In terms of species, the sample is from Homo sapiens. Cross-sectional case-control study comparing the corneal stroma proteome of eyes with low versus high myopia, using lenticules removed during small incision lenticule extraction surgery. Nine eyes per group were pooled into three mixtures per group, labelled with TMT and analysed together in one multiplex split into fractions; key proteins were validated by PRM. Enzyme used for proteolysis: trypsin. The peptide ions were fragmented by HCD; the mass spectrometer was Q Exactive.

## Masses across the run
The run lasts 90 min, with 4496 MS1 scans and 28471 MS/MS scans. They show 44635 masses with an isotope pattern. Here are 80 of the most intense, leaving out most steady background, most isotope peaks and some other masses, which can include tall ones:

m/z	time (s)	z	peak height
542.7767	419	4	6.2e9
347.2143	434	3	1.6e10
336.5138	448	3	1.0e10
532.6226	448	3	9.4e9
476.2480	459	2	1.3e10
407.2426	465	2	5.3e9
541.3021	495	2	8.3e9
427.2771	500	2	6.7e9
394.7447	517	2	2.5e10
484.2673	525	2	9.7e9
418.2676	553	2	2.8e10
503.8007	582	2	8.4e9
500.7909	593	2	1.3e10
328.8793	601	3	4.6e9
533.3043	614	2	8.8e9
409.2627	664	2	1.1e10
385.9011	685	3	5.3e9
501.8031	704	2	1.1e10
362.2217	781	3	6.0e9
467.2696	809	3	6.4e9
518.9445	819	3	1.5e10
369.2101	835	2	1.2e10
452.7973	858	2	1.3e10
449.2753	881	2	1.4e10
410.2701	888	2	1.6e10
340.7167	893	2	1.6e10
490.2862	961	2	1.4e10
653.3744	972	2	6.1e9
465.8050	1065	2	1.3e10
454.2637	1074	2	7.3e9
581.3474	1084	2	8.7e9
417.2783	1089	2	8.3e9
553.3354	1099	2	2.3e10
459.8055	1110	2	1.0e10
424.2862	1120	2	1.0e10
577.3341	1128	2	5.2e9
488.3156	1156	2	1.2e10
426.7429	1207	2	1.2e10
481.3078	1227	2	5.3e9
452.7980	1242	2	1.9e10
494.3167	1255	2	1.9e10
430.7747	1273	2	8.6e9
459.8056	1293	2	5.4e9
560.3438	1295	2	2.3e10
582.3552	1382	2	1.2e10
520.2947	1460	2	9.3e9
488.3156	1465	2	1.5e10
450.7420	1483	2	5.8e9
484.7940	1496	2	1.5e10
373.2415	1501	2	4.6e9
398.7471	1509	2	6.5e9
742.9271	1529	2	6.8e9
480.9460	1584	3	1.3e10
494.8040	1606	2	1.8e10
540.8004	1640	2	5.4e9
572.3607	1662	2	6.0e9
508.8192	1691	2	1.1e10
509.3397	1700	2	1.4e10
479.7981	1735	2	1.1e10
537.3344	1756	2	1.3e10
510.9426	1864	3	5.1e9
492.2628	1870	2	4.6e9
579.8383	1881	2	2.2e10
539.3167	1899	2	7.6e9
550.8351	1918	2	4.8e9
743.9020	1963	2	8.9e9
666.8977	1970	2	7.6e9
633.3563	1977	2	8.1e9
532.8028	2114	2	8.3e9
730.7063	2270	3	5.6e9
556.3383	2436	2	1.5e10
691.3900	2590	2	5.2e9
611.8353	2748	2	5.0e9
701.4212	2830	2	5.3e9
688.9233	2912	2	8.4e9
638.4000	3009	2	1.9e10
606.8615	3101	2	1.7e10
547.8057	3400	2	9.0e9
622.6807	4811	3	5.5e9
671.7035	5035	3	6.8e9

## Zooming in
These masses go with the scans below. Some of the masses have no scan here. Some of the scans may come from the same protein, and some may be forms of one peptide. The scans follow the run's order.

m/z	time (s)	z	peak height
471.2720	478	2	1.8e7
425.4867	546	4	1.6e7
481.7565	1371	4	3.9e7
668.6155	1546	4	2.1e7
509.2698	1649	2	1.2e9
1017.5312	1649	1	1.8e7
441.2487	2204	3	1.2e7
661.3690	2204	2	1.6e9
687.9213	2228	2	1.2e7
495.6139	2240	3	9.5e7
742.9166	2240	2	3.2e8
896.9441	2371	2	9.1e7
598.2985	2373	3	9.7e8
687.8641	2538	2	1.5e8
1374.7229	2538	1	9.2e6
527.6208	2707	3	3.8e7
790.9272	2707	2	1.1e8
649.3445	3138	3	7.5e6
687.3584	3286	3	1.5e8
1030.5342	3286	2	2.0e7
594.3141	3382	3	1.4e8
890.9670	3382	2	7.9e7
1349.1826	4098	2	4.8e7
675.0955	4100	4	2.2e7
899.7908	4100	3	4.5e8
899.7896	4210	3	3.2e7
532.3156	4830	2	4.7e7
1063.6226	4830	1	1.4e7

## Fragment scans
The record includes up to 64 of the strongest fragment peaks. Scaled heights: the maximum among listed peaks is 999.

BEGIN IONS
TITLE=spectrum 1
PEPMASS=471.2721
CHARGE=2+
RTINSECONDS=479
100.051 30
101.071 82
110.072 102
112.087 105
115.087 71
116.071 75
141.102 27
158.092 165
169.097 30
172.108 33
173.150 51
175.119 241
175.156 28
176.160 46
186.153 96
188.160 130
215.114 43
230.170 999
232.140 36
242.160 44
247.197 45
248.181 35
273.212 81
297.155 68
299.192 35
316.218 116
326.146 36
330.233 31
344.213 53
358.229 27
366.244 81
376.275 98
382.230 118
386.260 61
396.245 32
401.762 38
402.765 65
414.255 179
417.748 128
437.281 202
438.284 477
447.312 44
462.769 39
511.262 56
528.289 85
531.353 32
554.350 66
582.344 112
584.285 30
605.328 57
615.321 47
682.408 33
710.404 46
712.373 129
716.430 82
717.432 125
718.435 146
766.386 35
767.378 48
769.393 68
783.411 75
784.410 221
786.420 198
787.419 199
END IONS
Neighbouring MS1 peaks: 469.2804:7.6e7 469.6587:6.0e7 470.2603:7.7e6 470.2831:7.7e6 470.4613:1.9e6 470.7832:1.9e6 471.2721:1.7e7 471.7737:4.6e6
Peak annotations: 175.119 (y1+), 232.140 (y2+), 528.289 (y5+), 615.321 (y6+), 414.255 (b2+), 582.344 (b4+), 710.404 (b5+), 158.092 (y1-NH3+), 215.114 (y2-NH3+), 511.262 (y5-NH3+), 396.245 (b2-H2O+), 386.260 (a2+), 554.350 (a4+), 682.408 (a5+), 101.071 (immonium Q), 112.087 (immonium R-NH3), 230.170 (whole tag)
Ranked matches:
1. [TMT6plex]-PSPAQGR [confident, 98%]
Protein: Collagen alpha-1(XII) chain (COL12A1, Q99715)

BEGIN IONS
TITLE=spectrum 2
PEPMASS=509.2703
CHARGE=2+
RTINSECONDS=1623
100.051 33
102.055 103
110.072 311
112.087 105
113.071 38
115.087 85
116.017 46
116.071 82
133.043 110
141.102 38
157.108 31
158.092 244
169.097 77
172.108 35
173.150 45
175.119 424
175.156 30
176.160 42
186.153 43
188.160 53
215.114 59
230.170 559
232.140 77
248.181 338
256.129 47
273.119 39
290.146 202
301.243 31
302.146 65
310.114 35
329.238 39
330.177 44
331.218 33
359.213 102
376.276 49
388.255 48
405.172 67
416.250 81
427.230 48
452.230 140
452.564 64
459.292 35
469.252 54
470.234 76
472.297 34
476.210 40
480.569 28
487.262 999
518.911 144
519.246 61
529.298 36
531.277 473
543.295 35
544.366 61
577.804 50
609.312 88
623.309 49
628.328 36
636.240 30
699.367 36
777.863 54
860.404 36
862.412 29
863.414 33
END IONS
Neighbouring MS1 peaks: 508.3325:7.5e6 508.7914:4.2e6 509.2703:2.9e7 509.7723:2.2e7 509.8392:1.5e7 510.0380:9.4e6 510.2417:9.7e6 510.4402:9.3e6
Peak annotations: 175.119 (y1+), 232.140 (y2+), 487.262 (y5+), 416.250 (b1+), 531.277 (b2+), 628.328 (b3+), 699.367 (b4+), 157.108 (y1-H2O+), 158.092 (y1-NH3+), 215.114 (y2-NH3+), 302.146 (y3-NH3+), 469.252 (y5-H2O+), 470.234 (y5-NH3+), 388.255 (a1+), 141.102 (int. PA-CO), 169.097 (int. PA), 256.129 (int. PAS), 112.087 (immonium R-NH3), 230.170 (whole tag)
Ranked matches:
1. [TMT6plex]-WDPASGR [confident, 99%]
Protein: Collagen alpha-1(XII) chain (COL12A1, Q99715)

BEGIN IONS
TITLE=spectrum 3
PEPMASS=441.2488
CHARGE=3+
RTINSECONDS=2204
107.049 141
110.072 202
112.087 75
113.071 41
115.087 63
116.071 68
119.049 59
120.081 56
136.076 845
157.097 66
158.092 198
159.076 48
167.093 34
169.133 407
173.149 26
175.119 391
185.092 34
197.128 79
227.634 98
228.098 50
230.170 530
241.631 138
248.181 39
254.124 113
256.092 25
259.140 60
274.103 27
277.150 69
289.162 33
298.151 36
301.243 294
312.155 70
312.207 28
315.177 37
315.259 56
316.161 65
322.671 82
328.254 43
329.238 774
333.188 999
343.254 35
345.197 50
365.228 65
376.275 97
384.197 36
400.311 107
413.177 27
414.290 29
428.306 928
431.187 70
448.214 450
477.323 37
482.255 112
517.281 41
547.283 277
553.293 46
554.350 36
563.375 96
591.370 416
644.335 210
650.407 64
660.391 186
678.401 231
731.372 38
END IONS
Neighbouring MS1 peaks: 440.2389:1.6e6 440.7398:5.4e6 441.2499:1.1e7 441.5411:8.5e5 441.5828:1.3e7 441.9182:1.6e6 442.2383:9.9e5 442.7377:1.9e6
Peak annotations: 175.119 (y1+), 333.188 (y3+), 448.214 (y4+), 547.283 (y5+), 644.335 (y6+), 322.671 (y6++), 731.372 (y7+), 329.238 (b1+), 428.306 (b2+), 591.370 (b3+), 678.401 (b4+), 158.092 (y1-NH3+), 259.140 (y2-NH3+), 315.177 (y3-H2O+), 316.161 (y3-NH3+), 431.187 (y4-NH3+), 660.391 (b4-H2O+), 301.243 (a1+), 400.311 (a2+), 563.375 (a3+), 650.407 (a4+), 157.097 (int. SP-CO), 159.076 (int. GT), 169.133 (int. PV-CO), 185.092 (int. SP), 197.128 (int. PV), 256.092 (int. DGT-H2O), 274.103 (int. DGT), 312.155 (int. PVD), 112.087 (immonium R-NH3), 136.076 (immonium Y), 230.170 (whole tag)
Ranked matches:
1. [TMT6plex]-VVYSPVDGTR [confident, 99%]
Protein: Collagen alpha-1(XII) chain (COL12A1, Q99715)

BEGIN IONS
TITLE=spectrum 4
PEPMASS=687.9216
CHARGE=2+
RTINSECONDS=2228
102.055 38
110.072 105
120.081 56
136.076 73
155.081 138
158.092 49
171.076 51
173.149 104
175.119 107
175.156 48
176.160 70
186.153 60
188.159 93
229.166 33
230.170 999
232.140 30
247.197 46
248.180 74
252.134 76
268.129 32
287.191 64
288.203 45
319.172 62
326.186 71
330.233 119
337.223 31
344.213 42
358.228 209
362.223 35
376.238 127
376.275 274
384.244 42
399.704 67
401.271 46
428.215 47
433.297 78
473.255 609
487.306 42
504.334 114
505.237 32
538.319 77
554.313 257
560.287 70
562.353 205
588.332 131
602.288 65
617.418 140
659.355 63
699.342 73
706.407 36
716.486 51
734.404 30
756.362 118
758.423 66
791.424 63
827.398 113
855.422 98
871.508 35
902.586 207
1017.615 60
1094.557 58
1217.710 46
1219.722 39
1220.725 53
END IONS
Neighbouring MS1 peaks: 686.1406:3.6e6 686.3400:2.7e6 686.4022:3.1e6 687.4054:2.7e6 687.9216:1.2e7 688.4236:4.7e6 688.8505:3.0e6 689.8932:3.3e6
Peak annotations: 376.275 (y1+), 504.334 (y2+), 617.418 (y3+), 716.486 (y4+), 902.586 (y6+), 1017.615 (y7+), 358.228 (b1+), 473.255 (b2+), 560.287 (b3+), 659.355 (b4+), 758.423 (b5+), 871.508 (b6+), 487.306 (y2-NH3+), 330.233 (a1+), 230.170 (whole tag)
Ranked matches:
1. [TMT6plex]-QN[Deamidated]SVVLQK[TMT6plex] [confident, 99%]
Protein: Collagen alpha-1(XII) chain (COL12A1, Q99715)

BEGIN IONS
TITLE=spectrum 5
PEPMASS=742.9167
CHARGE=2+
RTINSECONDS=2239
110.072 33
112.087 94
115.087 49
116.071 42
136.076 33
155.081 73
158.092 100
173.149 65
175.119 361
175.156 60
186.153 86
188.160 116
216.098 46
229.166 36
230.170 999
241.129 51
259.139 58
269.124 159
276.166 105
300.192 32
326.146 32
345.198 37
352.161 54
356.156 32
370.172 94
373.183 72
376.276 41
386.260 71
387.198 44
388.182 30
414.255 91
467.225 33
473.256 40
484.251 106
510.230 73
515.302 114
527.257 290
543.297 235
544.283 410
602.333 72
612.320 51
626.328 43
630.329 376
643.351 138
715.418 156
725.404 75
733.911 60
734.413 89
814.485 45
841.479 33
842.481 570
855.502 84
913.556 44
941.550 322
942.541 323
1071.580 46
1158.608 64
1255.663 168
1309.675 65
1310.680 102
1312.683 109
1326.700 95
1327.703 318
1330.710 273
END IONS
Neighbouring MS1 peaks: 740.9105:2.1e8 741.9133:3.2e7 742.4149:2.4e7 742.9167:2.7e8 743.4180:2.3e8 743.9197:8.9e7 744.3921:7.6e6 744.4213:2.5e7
Peak annotations: 175.119 (y1+), 276.166 (y2+), 544.283 (y5+), 643.351 (y6+), 855.502 (y8+), 942.541 (y9+), 1071.580 (y10+), 1158.608 (y11+), 414.255 (b2+), 543.297 (b3+), 630.329 (b4+), 842.481 (b6+), 941.550 (b7+), 158.092 (y1-NH3+), 259.139 (y2-NH3+), 373.183 (y3-NH3+), 527.257 (y5-NH3+), 626.328 (y6-NH3+), 612.320 (b4-H2O+), 725.404 (b5-H2O+), 386.260 (a2+), 515.302 (a3+), 602.333 (a4+), 814.485 (a6+), 913.556 (a7+), 733.911 (precursor-H2O++), 155.081 (int. PG), 216.098 (int. NT), 269.124 (int. PGN), 300.192 (int. SIV), 370.172 (int. PGNT), 112.087 (immonium R-NH3), 230.170 (whole tag), 734.413 (precursor-H2O++ isotope)
Ranked matches:
1. [TMT6plex]-PSESIVVPGNTR [confident, 99%]
Protein: Collagen alpha-1(XII) chain (COL12A1, Q99715)

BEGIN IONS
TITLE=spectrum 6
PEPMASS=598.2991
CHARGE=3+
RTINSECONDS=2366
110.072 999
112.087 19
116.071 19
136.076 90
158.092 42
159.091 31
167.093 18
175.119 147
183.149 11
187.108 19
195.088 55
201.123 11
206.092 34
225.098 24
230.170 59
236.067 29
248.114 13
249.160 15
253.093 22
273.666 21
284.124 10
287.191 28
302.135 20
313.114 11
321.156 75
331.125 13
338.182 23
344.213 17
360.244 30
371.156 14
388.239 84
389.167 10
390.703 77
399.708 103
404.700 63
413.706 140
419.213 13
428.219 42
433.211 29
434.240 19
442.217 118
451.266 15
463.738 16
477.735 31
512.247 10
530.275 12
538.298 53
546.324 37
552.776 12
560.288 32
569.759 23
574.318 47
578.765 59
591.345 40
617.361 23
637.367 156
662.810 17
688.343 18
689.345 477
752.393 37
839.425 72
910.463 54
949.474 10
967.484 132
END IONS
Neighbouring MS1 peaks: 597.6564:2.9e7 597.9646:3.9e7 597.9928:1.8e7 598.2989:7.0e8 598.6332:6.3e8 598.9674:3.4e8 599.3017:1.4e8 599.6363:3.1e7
Peak annotations: 175.119 (y1+), 338.182 (y2+), 451.266 (y3+), 538.298 (y4+), 637.367 (y5+), 752.393 (y6+), 839.425 (y7+), 910.463 (y8+), 967.484 (y9+), 552.776 (y10++), 287.191 (b1+), 388.239 (b2+), 574.318 (b3+), 689.345 (b4+), 413.706 (b5++), 442.217 (b6++), 477.735 (b7++), 578.765 (b9++), 158.092 (y1-NH3+), 321.156 (y2-NH3+), 434.240 (y3-NH3+), 949.474 (y9-H2O+), 404.700 (b5-H2O++), 433.211 (b6-H2O++), 512.247 (b8-H2O++), 569.759 (b9-H2O++), 662.810 (b11-H2O++), 360.244 (a2+), 546.324 (a3+), 167.093 (int. HG-CO), 187.108 (int. VS), 195.088 (int. HG), 201.123 (int. SL), 225.098 (int. DH-CO), 253.093 (int. DH), 284.124 (int. SDV-H2O), 302.135 (int. SDV), 331.125 (int. GASD), 389.167 (int. SDVS), 110.072 (immonium H), 112.087 (immonium R-NH3), 136.076 (immonium Y), 159.091 (immonium W), 230.170 (whole tag)
Ranked matches:
1. [TMT6plex]-GTWDHGASDVSLYR [confident, 99%]
Protein: Collagen alpha-1(XII) chain (COL12A1, Q99715)

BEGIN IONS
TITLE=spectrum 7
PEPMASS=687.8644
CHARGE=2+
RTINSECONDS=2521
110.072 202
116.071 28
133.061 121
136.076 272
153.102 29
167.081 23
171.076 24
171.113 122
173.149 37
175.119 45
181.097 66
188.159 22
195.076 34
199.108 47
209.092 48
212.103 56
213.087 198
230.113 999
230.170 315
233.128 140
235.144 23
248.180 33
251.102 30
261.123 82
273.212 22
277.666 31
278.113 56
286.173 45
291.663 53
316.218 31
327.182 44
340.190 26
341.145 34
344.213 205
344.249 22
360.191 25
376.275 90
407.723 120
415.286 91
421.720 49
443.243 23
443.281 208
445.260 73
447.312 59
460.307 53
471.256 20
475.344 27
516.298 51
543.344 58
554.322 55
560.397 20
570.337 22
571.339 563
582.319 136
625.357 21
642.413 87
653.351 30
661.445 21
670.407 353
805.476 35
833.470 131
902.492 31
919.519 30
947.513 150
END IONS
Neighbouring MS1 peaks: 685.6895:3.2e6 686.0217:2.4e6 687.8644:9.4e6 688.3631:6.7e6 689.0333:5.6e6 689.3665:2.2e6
Peak annotations: 133.061 (y1+), 230.113 (y2+), 344.213 (b1+), 443.281 (b2+), 571.339 (b3+), 670.407 (b4+), 833.470 (b5+), 947.513 (b6+), 212.103 (y2-H2O+), 213.087 (y2-NH3+), 316.218 (a1+), 415.286 (a2+), 543.344 (a3+), 642.413 (a4+), 805.476 (a5+), 919.519 (a6+), 171.113 (int. PT-CO), 181.097 (int. PT-H2O), 199.108 (int. PT), 278.113 (int. YN), 136.076 (immonium Y), 230.170 (whole tag)
Ranked matches:
1. [TMT6plex]-NVQVYNPTPN [confident, 99%]
Protein: Collagen alpha-1(XII) chain (COL12A1, Q99715)

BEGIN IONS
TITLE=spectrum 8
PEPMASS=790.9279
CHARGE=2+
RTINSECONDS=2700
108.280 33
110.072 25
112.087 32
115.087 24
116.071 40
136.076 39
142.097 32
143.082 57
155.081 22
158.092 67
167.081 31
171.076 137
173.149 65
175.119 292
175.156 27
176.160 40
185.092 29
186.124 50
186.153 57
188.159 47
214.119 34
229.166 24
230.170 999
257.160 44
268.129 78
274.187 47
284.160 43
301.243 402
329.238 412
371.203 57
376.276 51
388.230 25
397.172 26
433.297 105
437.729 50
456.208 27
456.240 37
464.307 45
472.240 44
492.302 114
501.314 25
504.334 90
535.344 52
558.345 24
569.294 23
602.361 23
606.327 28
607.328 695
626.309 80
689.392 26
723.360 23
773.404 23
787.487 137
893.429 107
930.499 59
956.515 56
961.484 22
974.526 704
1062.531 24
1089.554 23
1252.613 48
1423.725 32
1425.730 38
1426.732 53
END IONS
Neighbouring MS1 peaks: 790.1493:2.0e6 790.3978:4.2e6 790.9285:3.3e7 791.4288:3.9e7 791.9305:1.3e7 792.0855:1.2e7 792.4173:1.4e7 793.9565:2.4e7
Peak annotations: 175.119 (y1+), 274.187 (y2+), 388.230 (y3+), 501.314 (y4+), 602.361 (y5+), 689.392 (y6+), 974.526 (y9+), 1089.554 (y10+), 1252.613 (y11+), 329.238 (b1+), 492.302 (b2+), 607.328 (b3+), 158.092 (y1-NH3+), 257.160 (y2-NH3+), 371.203 (y3-NH3+), 956.515 (y9-H2O+), 773.404 (b5-H2O+), 961.484 (b7-H2O+), 1062.531 (b8-H2O+), 301.243 (a1+), 464.307 (a2+), 167.081 (int. PS-H2O), 185.092 (int. PS), 186.124 (int. NV-CO), 214.119 (int. NV), 112.087 (immonium R-NH3), 136.076 (immonium Y), 230.170 (whole tag)
Ranked matches:
1. [TMT6plex]-VYDPSTSTLNVR [confident, 99%]
Protein: Collagen alpha-1(XII) chain (COL12A1, Q99715)

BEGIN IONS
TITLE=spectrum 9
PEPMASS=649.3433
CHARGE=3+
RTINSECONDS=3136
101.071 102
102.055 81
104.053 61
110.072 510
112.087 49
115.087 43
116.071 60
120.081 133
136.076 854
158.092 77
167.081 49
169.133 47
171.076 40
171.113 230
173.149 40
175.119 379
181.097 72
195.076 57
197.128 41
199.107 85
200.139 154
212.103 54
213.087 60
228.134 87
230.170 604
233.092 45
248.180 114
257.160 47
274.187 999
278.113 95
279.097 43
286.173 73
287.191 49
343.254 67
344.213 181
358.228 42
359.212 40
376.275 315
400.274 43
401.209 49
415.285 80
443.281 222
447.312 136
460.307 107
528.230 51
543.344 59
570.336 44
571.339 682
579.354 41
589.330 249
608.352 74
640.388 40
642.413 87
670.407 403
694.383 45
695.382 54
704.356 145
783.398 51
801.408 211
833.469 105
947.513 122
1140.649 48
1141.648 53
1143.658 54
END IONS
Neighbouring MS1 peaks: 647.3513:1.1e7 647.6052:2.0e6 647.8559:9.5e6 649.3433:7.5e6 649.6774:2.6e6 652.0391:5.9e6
Against scan 7, the neutral mass is about 571.29 Da heavier. Recurring here: scan 7's b1+, b2+, b3+, b4+, b5+ and b6+. Shifted by that mass: scan 7's y1+ to 704.356 (y6+ here), y2+ to 801.408 (y7+ here).
Peak annotations: 175.119 (y1+), 274.187 (y2+), 589.330 (y5+), 704.356 (y6+), 801.408 (y7+), 401.209 (y7++), 344.213 (b1+), 443.281 (b2+), 571.339 (b3+), 670.407 (b4+), 833.469 (b5+), 947.513 (b6+), 158.092 (y1-NH3+), 257.160 (y2-NH3+), 783.398 (y7-H2O+), 415.285 (a2+), 543.344 (a3+), 642.413 (a4+), 171.113 (int. PT-CO), 181.097 (int. PT-H2O), 199.107 (int. PT), 200.139 (int. VQ-CO), 212.103 (int. NP), 213.087 (int. PN[Deamidated]), 228.134 (int. VQ), 278.113 (int. YN), 528.230 (int. PN[Deamidated]SLD), 101.071 (immonium Q), 112.087 (immonium R-NH3), 136.076 (immonium Y), 230.170 (whole tag)
Ranked matches:
1. [TMT6plex]-NVQVYNPTPN[Deamidated]SLDVR [confident, 99%]
Protein: Collagen alpha-1(XII) chain (COL12A1, Q99715)

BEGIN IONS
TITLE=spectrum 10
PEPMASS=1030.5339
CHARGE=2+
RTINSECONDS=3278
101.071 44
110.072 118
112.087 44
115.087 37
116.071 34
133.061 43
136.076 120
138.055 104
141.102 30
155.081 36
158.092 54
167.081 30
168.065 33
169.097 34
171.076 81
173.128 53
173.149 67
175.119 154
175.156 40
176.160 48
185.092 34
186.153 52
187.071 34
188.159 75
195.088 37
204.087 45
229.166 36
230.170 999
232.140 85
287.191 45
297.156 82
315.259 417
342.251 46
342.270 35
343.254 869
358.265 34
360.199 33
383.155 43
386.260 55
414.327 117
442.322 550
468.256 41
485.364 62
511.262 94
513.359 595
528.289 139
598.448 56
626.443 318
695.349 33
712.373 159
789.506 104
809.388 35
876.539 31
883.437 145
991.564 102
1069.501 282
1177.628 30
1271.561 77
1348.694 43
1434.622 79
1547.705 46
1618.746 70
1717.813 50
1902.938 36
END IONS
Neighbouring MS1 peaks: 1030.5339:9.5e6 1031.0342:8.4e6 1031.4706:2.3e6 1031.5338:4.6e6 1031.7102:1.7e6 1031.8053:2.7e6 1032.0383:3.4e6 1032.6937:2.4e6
Relative to scan 1, the neutral mass is about 1118.52 Da heavier. The peaks in common include scan 1's y1+, y2+ and y5+.
Peak annotations: 175.119 (y1+), 232.140 (y2+), 360.199 (y3+), 528.289 (y5+), 712.373 (y7+), 883.437 (y9+), 1069.501 (y11+), 1271.561 (y13+), 1434.622 (y14+), 1547.705 (y15+), 1618.746 (y16+), 1717.813 (y17+), 343.254 (b1+), 442.322 (b2+), 513.359 (b3+), 626.443 (b4+), 789.506 (b5+), 876.539 (b6+), 991.564 (b7+), 1177.628 (b9+), 1348.694 (b11+), 158.092 (y1-NH3+), 511.262 (y5-NH3+), 695.349 (y7-NH3+), 809.388 (y8-NH3+), 315.259 (a1+), 414.327 (a2+), 485.364 (a3+), 598.448 (a4+), 141.102 (int. PA-CO), 167.081 (int. PS-H2O), 169.097 (int. PA), 185.092 (int. PS), 187.071 (int. GE), 297.156 (int. PAQ), 101.071 (immonium Q), 112.087 (immonium R-NH3), 136.076 (immonium Y), 230.170 (whole tag)
Ranked matches:
1. [TMT6plex]-LVALYSDGEGNPSPAQGR [confident, 99%]
Protein: Collagen alpha-1(XII) chain (COL12A1, Q99715)

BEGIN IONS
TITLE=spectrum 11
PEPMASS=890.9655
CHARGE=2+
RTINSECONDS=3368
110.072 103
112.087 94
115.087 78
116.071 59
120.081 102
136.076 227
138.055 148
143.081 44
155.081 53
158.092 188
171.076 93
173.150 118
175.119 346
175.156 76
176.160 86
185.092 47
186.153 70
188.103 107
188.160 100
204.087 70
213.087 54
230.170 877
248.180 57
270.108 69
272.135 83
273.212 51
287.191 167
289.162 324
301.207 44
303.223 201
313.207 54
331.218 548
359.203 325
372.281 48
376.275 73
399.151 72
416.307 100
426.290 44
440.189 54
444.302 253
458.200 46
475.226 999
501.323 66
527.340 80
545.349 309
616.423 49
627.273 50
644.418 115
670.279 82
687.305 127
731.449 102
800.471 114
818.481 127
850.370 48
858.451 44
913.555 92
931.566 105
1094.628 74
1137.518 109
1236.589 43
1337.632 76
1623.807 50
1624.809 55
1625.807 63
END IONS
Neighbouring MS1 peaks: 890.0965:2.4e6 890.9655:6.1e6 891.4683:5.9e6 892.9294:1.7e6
Peak annotations: 175.119 (y1+), 289.162 (y3+), 475.226 (y5+), 687.305 (y7+), 850.370 (y8+), 1137.518 (y11+), 1236.589 (y12+), 1337.632 (y13+), 331.218 (b1+), 444.302 (b2+), 545.349 (b3+), 644.418 (b4+), 731.449 (b5+), 818.481 (b6+), 931.566 (b7+), 1094.628 (b8+), 158.092 (y1-NH3+), 272.135 (y3-NH3+), 458.200 (y5-NH3+), 670.279 (y7-NH3+), 426.290 (b2-H2O+), 527.340 (b3-H2O+), 800.471 (b6-H2O+), 913.555 (b7-H2O+), 303.223 (a1+), 416.307 (a2+), 616.423 (a4+), 185.092 (int. PD-CO), 213.087 (int. PD), 270.108 (int. PDG), 399.151 (int. PDGE), 112.087 (immonium R-NH3), 136.076 (immonium Y), 230.170 (whole tag)
Ranked matches:
1. [TMT6plex]-TITVSSLYPDGEGGR [confident, 99%]
Protein: Collagen alpha-1(XII) chain (COL12A1, Q99715)

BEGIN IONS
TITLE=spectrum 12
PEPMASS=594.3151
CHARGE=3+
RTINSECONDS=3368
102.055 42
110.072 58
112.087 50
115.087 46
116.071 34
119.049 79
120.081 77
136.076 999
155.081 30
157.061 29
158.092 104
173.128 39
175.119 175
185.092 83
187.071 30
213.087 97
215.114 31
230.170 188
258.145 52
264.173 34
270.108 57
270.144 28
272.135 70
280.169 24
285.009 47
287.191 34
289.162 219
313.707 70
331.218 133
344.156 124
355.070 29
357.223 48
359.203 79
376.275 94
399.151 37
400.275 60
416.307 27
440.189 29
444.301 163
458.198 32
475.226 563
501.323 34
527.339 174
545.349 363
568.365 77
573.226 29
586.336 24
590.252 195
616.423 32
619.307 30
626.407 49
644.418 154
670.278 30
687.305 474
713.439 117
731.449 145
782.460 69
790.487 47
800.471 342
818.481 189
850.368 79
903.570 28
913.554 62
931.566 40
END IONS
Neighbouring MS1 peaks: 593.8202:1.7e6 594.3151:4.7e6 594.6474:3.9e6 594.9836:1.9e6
The same neutral mass as scan 11, at another charge and at about the same time. Shared peaks include scan 11's b5+, b6+, b7+, y1+, y3+, y5+, y7+ and y8+.
Peak annotations: 175.119 (y1+), 289.162 (y3+), 475.226 (y5+), 590.252 (y6+), 687.305 (y7+), 344.156 (y7++), 850.368 (y8+), 331.218 (b1+), 444.301 (b2+), 545.349 (b3+), 644.418 (b4+), 731.449 (b5+), 818.481 (b6+), 931.566 (b7+), 158.092 (y1-NH3+), 215.114 (y2-NH3+), 272.135 (y3-NH3+), 458.198 (y5-NH3+), 573.226 (y6-NH3+), 670.278 (y7-NH3+), 527.339 (b3-H2O+), 626.407 (b4-H2O+), 713.439 (b5-H2O+), 800.471 (b6-H2O+), 913.554 (b7-H2O+), 416.307 (a2+), 616.423 (a4+), 790.487 (a6+), 903.570 (a7+), 185.092 (int. PD-CO), 187.071 (int. GE), 213.087 (int. PD), 270.108 (int. PDG), 399.151 (int. PDGE), 102.055 (immonium E), 112.087 (immonium R-NH3), 136.076 (immonium Y), 230.170 (whole tag)
Ranked matches:
1. [TMT6plex]-TITVSSLYPDGEGGR [confident, 99%]
Protein: Collagen alpha-1(XII) chain (COL12A1, Q99715)

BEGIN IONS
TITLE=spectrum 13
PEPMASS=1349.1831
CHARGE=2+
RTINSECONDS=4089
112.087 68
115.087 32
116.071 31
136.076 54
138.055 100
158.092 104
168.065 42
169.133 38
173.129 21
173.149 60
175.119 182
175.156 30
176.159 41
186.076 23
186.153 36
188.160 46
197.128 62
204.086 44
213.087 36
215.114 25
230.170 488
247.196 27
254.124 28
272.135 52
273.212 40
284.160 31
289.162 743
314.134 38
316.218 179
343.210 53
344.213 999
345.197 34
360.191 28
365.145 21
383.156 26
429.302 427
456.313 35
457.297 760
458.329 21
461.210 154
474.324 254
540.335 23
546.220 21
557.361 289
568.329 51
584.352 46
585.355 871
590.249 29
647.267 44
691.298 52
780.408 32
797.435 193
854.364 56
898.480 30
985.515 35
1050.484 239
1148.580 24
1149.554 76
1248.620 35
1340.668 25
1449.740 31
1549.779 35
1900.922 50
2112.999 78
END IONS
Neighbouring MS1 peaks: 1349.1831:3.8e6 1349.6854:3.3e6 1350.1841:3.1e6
Peak annotations: 175.119 (y1+), 289.162 (y3+), 461.210 (y5+), 590.249 (y6+), 691.298 (y7+), 854.364 (y8+), 1050.484 (y10+), 1149.554 (y11+), 1248.620 (y12+), 1549.779 (y15+), 1900.922 (y18+), 2112.999 (y20+), 344.213 (b1+), 457.297 (b2+), 585.355 (b3+), 797.435 (b5+), 898.480 (b6+), 985.515 (b7+), 1148.580 (b8+), 1449.740 (b11+), 158.092 (y1-NH3+), 215.114 (y2-NH3+), 272.135 (y3-NH3+), 568.329 (b3-NH3+), 780.408 (b5-NH3+), 316.218 (a1+), 429.302 (a2+), 557.361 (a3+), 1340.668 (precursor-NH3++), 169.133 (int. VP-CO), 197.128 (int. VP), 213.087 (int. PD), 314.134 (int. PDT), 360.191 (int. PVY), 112.087 (immonium R-NH3), 136.076 (immonium Y), 230.170 (whole tag)
Ranked matches:
1. [TMT6plex]-NLQPDTSYTVTVVPVYTEGDGGR [confident, 99%]
Protein: Collagen alpha-1(XII) chain (COL12A1, Q99715)

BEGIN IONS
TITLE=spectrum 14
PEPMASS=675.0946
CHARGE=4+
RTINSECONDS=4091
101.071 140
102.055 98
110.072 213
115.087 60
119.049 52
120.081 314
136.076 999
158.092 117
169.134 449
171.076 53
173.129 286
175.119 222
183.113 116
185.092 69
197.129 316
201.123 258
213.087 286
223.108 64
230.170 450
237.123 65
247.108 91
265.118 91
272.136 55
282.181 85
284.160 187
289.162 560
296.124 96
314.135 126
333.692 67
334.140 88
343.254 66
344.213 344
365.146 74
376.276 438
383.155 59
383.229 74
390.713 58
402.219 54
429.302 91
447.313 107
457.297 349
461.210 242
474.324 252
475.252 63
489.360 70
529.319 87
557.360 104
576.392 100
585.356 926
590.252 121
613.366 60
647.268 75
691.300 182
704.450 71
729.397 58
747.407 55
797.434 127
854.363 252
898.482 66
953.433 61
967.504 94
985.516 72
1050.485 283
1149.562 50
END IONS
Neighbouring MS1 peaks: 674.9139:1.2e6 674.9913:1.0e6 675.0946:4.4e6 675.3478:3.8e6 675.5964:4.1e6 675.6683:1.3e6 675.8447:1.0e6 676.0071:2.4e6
The same neutral mass as scan 13, at another charge and at about the same time. The peaks in common include scan 13's y1+, y3+, y5+, y6+, y7+, y8+, y10+ and y11+.
Peak annotations: 175.119 (y1+), 289.162 (y3+), 461.210 (y5+), 590.252 (y6+), 691.300 (y7+), 854.363 (y8+), 953.433 (y9+), 1050.485 (y10+), 1149.562 (y11+), 344.213 (b1+), 457.297 (b2+), 585.356 (b3+), 797.434 (b5+), 898.482 (b6+), 985.516 (b7+), 158.092 (y1-NH3+), 272.136 (y3-NH3+), 967.504 (b7-H2O+), 429.302 (a2+), 557.360 (a3+), 169.134 (int. VP-CO), 173.129 (int. TV-CO), 183.113 (int. TV-H2O), 185.092 (int. PD-CO), 197.129 (int. VP), 201.123 (int. TV), 213.087 (int. PD), 237.123 (int. YT-CO), 247.108 (int. YT-H2O), 265.118 (int. YT), 296.124 (int. PDT-H2O), 314.135 (int. PDT), 101.071 (immonium Q), 102.055 (immonium E), 136.076 (immonium Y), 230.170 (whole tag)
Ranked matches:
1. [TMT6plex]-NLQPDTSYTVTVVPVYTEGDGGR [confident, 99%]
Protein: Collagen alpha-1(XII) chain (COL12A1, Q99715)

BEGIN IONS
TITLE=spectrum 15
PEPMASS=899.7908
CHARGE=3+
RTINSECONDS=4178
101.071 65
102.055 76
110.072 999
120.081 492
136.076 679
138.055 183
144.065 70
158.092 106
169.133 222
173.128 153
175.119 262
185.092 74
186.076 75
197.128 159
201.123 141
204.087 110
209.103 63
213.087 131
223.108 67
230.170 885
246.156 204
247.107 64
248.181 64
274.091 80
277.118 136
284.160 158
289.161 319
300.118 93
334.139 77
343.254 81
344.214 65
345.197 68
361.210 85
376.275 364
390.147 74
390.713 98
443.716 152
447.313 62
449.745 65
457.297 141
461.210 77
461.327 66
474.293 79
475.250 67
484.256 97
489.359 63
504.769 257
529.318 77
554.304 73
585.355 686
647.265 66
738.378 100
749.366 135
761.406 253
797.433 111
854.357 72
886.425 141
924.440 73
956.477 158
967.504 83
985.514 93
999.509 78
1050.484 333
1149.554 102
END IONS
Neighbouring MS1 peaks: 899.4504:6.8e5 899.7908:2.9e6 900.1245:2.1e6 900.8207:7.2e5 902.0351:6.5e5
The same neutral mass as scan 13, at another charge. Shared peaks include that scan's b5+, b7+, y1+, y3+, y5+, y8+, y10+ and y11+.
Peak annotations: 175.119 (y1+), 289.161 (y3+), 461.210 (y5+), 854.357 (y8+), 1050.484 (y10+), 1149.554 (y11+), 344.214 (b1+), 457.297 (b2+), 585.355 (b3+), 797.433 (b5+), 985.514 (b7+), 158.092 (y1-NH3+), 967.504 (b7-H2O+), 101.071 (immonium Q), 102.055 (immonium E), 136.076 (immonium Y), 230.170 (whole tag)
Ranked matches:
1. [TMT6plex]-NLQPDTSYTVTVVPVYTEGDGGR [confident, 99%]
Protein: Collagen alpha-1(XII) chain (COL12A1, Q99715)

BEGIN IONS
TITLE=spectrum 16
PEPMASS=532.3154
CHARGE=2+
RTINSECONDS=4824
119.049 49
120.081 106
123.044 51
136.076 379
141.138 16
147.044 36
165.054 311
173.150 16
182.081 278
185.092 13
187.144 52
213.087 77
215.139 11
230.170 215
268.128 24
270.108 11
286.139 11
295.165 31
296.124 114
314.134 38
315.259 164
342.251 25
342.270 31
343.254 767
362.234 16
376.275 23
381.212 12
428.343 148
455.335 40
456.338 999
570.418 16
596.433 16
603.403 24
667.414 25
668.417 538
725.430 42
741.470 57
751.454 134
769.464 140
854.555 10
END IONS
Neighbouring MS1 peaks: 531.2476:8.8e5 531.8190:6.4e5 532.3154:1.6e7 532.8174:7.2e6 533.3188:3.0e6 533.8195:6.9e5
Peak annotations: 182.081 (y1+), 295.165 (y2+), 343.254 (b1+), 456.338 (b2+), 668.417 (b4+), 769.464 (b5+), 751.454 (b5-H2O+), 315.259 (a1+), 428.343 (a2+), 741.470 (a5+), 185.092 (int. PD-CO), 187.144 (int. TL-CO), 213.087 (int. PD), 215.139 (int. TL), 296.124 (int. PDT-H2O), 314.134 (int. PDT), 136.076 (immonium Y), 230.170 (whole tag)
Ranked matches:
1. [TMT6plex]-LIPDTLY [probable, 95%]
Protein: Collagen alpha-1(XII) chain (COL12A1, Q99715)

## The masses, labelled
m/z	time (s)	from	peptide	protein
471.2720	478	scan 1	[TMT6plex]-PSPAQGR	COL12A1
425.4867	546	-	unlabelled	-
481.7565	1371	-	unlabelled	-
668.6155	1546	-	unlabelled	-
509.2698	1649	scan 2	[TMT6plex]-WDPASGR	COL12A1
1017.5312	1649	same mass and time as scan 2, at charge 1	[TMT6plex]-WDPASGR	COL12A1
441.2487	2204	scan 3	[TMT6plex]-VVYSPVDGTR	COL12A1
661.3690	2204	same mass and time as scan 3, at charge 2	[TMT6plex]-VVYSPVDGTR	COL12A1
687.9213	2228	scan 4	[TMT6plex]-QN[Deamidated]SVVLQK[TMT6plex]	COL12A1
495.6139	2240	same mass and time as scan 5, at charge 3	[TMT6plex]-PSESIVVPGNTR	COL12A1
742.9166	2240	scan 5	[TMT6plex]-PSESIVVPGNTR	COL12A1
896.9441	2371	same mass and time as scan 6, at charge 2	[TMT6plex]-GTWDHGASDVSLYR	COL12A1
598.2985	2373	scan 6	[TMT6plex]-GTWDHGASDVSLYR	COL12A1
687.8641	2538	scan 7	[TMT6plex]-NVQVYNPTPN	COL12A1
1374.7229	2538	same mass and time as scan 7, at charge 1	[TMT6plex]-NVQVYNPTPN	COL12A1
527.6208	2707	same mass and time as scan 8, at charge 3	[TMT6plex]-VYDPSTSTLNVR	COL12A1
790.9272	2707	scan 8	[TMT6plex]-VYDPSTSTLNVR	COL12A1
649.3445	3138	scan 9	[TMT6plex]-NVQVYNPTPN[Deamidated]SLDVR	COL12A1
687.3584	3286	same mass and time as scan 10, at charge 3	[TMT6plex]-LVALYSDGEGNPSPAQGR	COL12A1
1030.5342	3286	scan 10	[TMT6plex]-LVALYSDGEGNPSPAQGR	COL12A1
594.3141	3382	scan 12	[TMT6plex]-TITVSSLYPDGEGGR	COL12A1
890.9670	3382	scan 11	[TMT6plex]-TITVSSLYPDGEGGR	COL12A1
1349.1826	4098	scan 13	[TMT6plex]-NLQPDTSYTVTVVPVYTEGDGGR	COL12A1
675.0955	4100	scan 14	[TMT6plex]-NLQPDTSYTVTVVPVYTEGDGGR	COL12A1
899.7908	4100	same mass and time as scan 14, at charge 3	[TMT6plex]-NLQPDTSYTVTVVPVYTEGDGGR	COL12A1
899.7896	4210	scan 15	[TMT6plex]-NLQPDTSYTVTVVPVYTEGDGGR	COL12A1
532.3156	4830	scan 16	[TMT6plex]-LIPDTLY	COL12A1
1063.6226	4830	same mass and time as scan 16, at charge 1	[TMT6plex]-LIPDTLY	COL12A1

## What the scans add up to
- Scans 1, 2, 3, 4, 5, 6, 7, 8, 9, 10, 11, 12, 13, 14, 15 and 16: 13 peptides of Collagen alpha-1(XII) chain (COL12A1, Q99715). These scans cover residues 1673-1686, 1773-1779, 1805-1812, 1820-1834, 1852-1863, 1902-1924, 1939-1953, 1966-1987, 1994-2000 and 2004-2021 of its 3063 residues.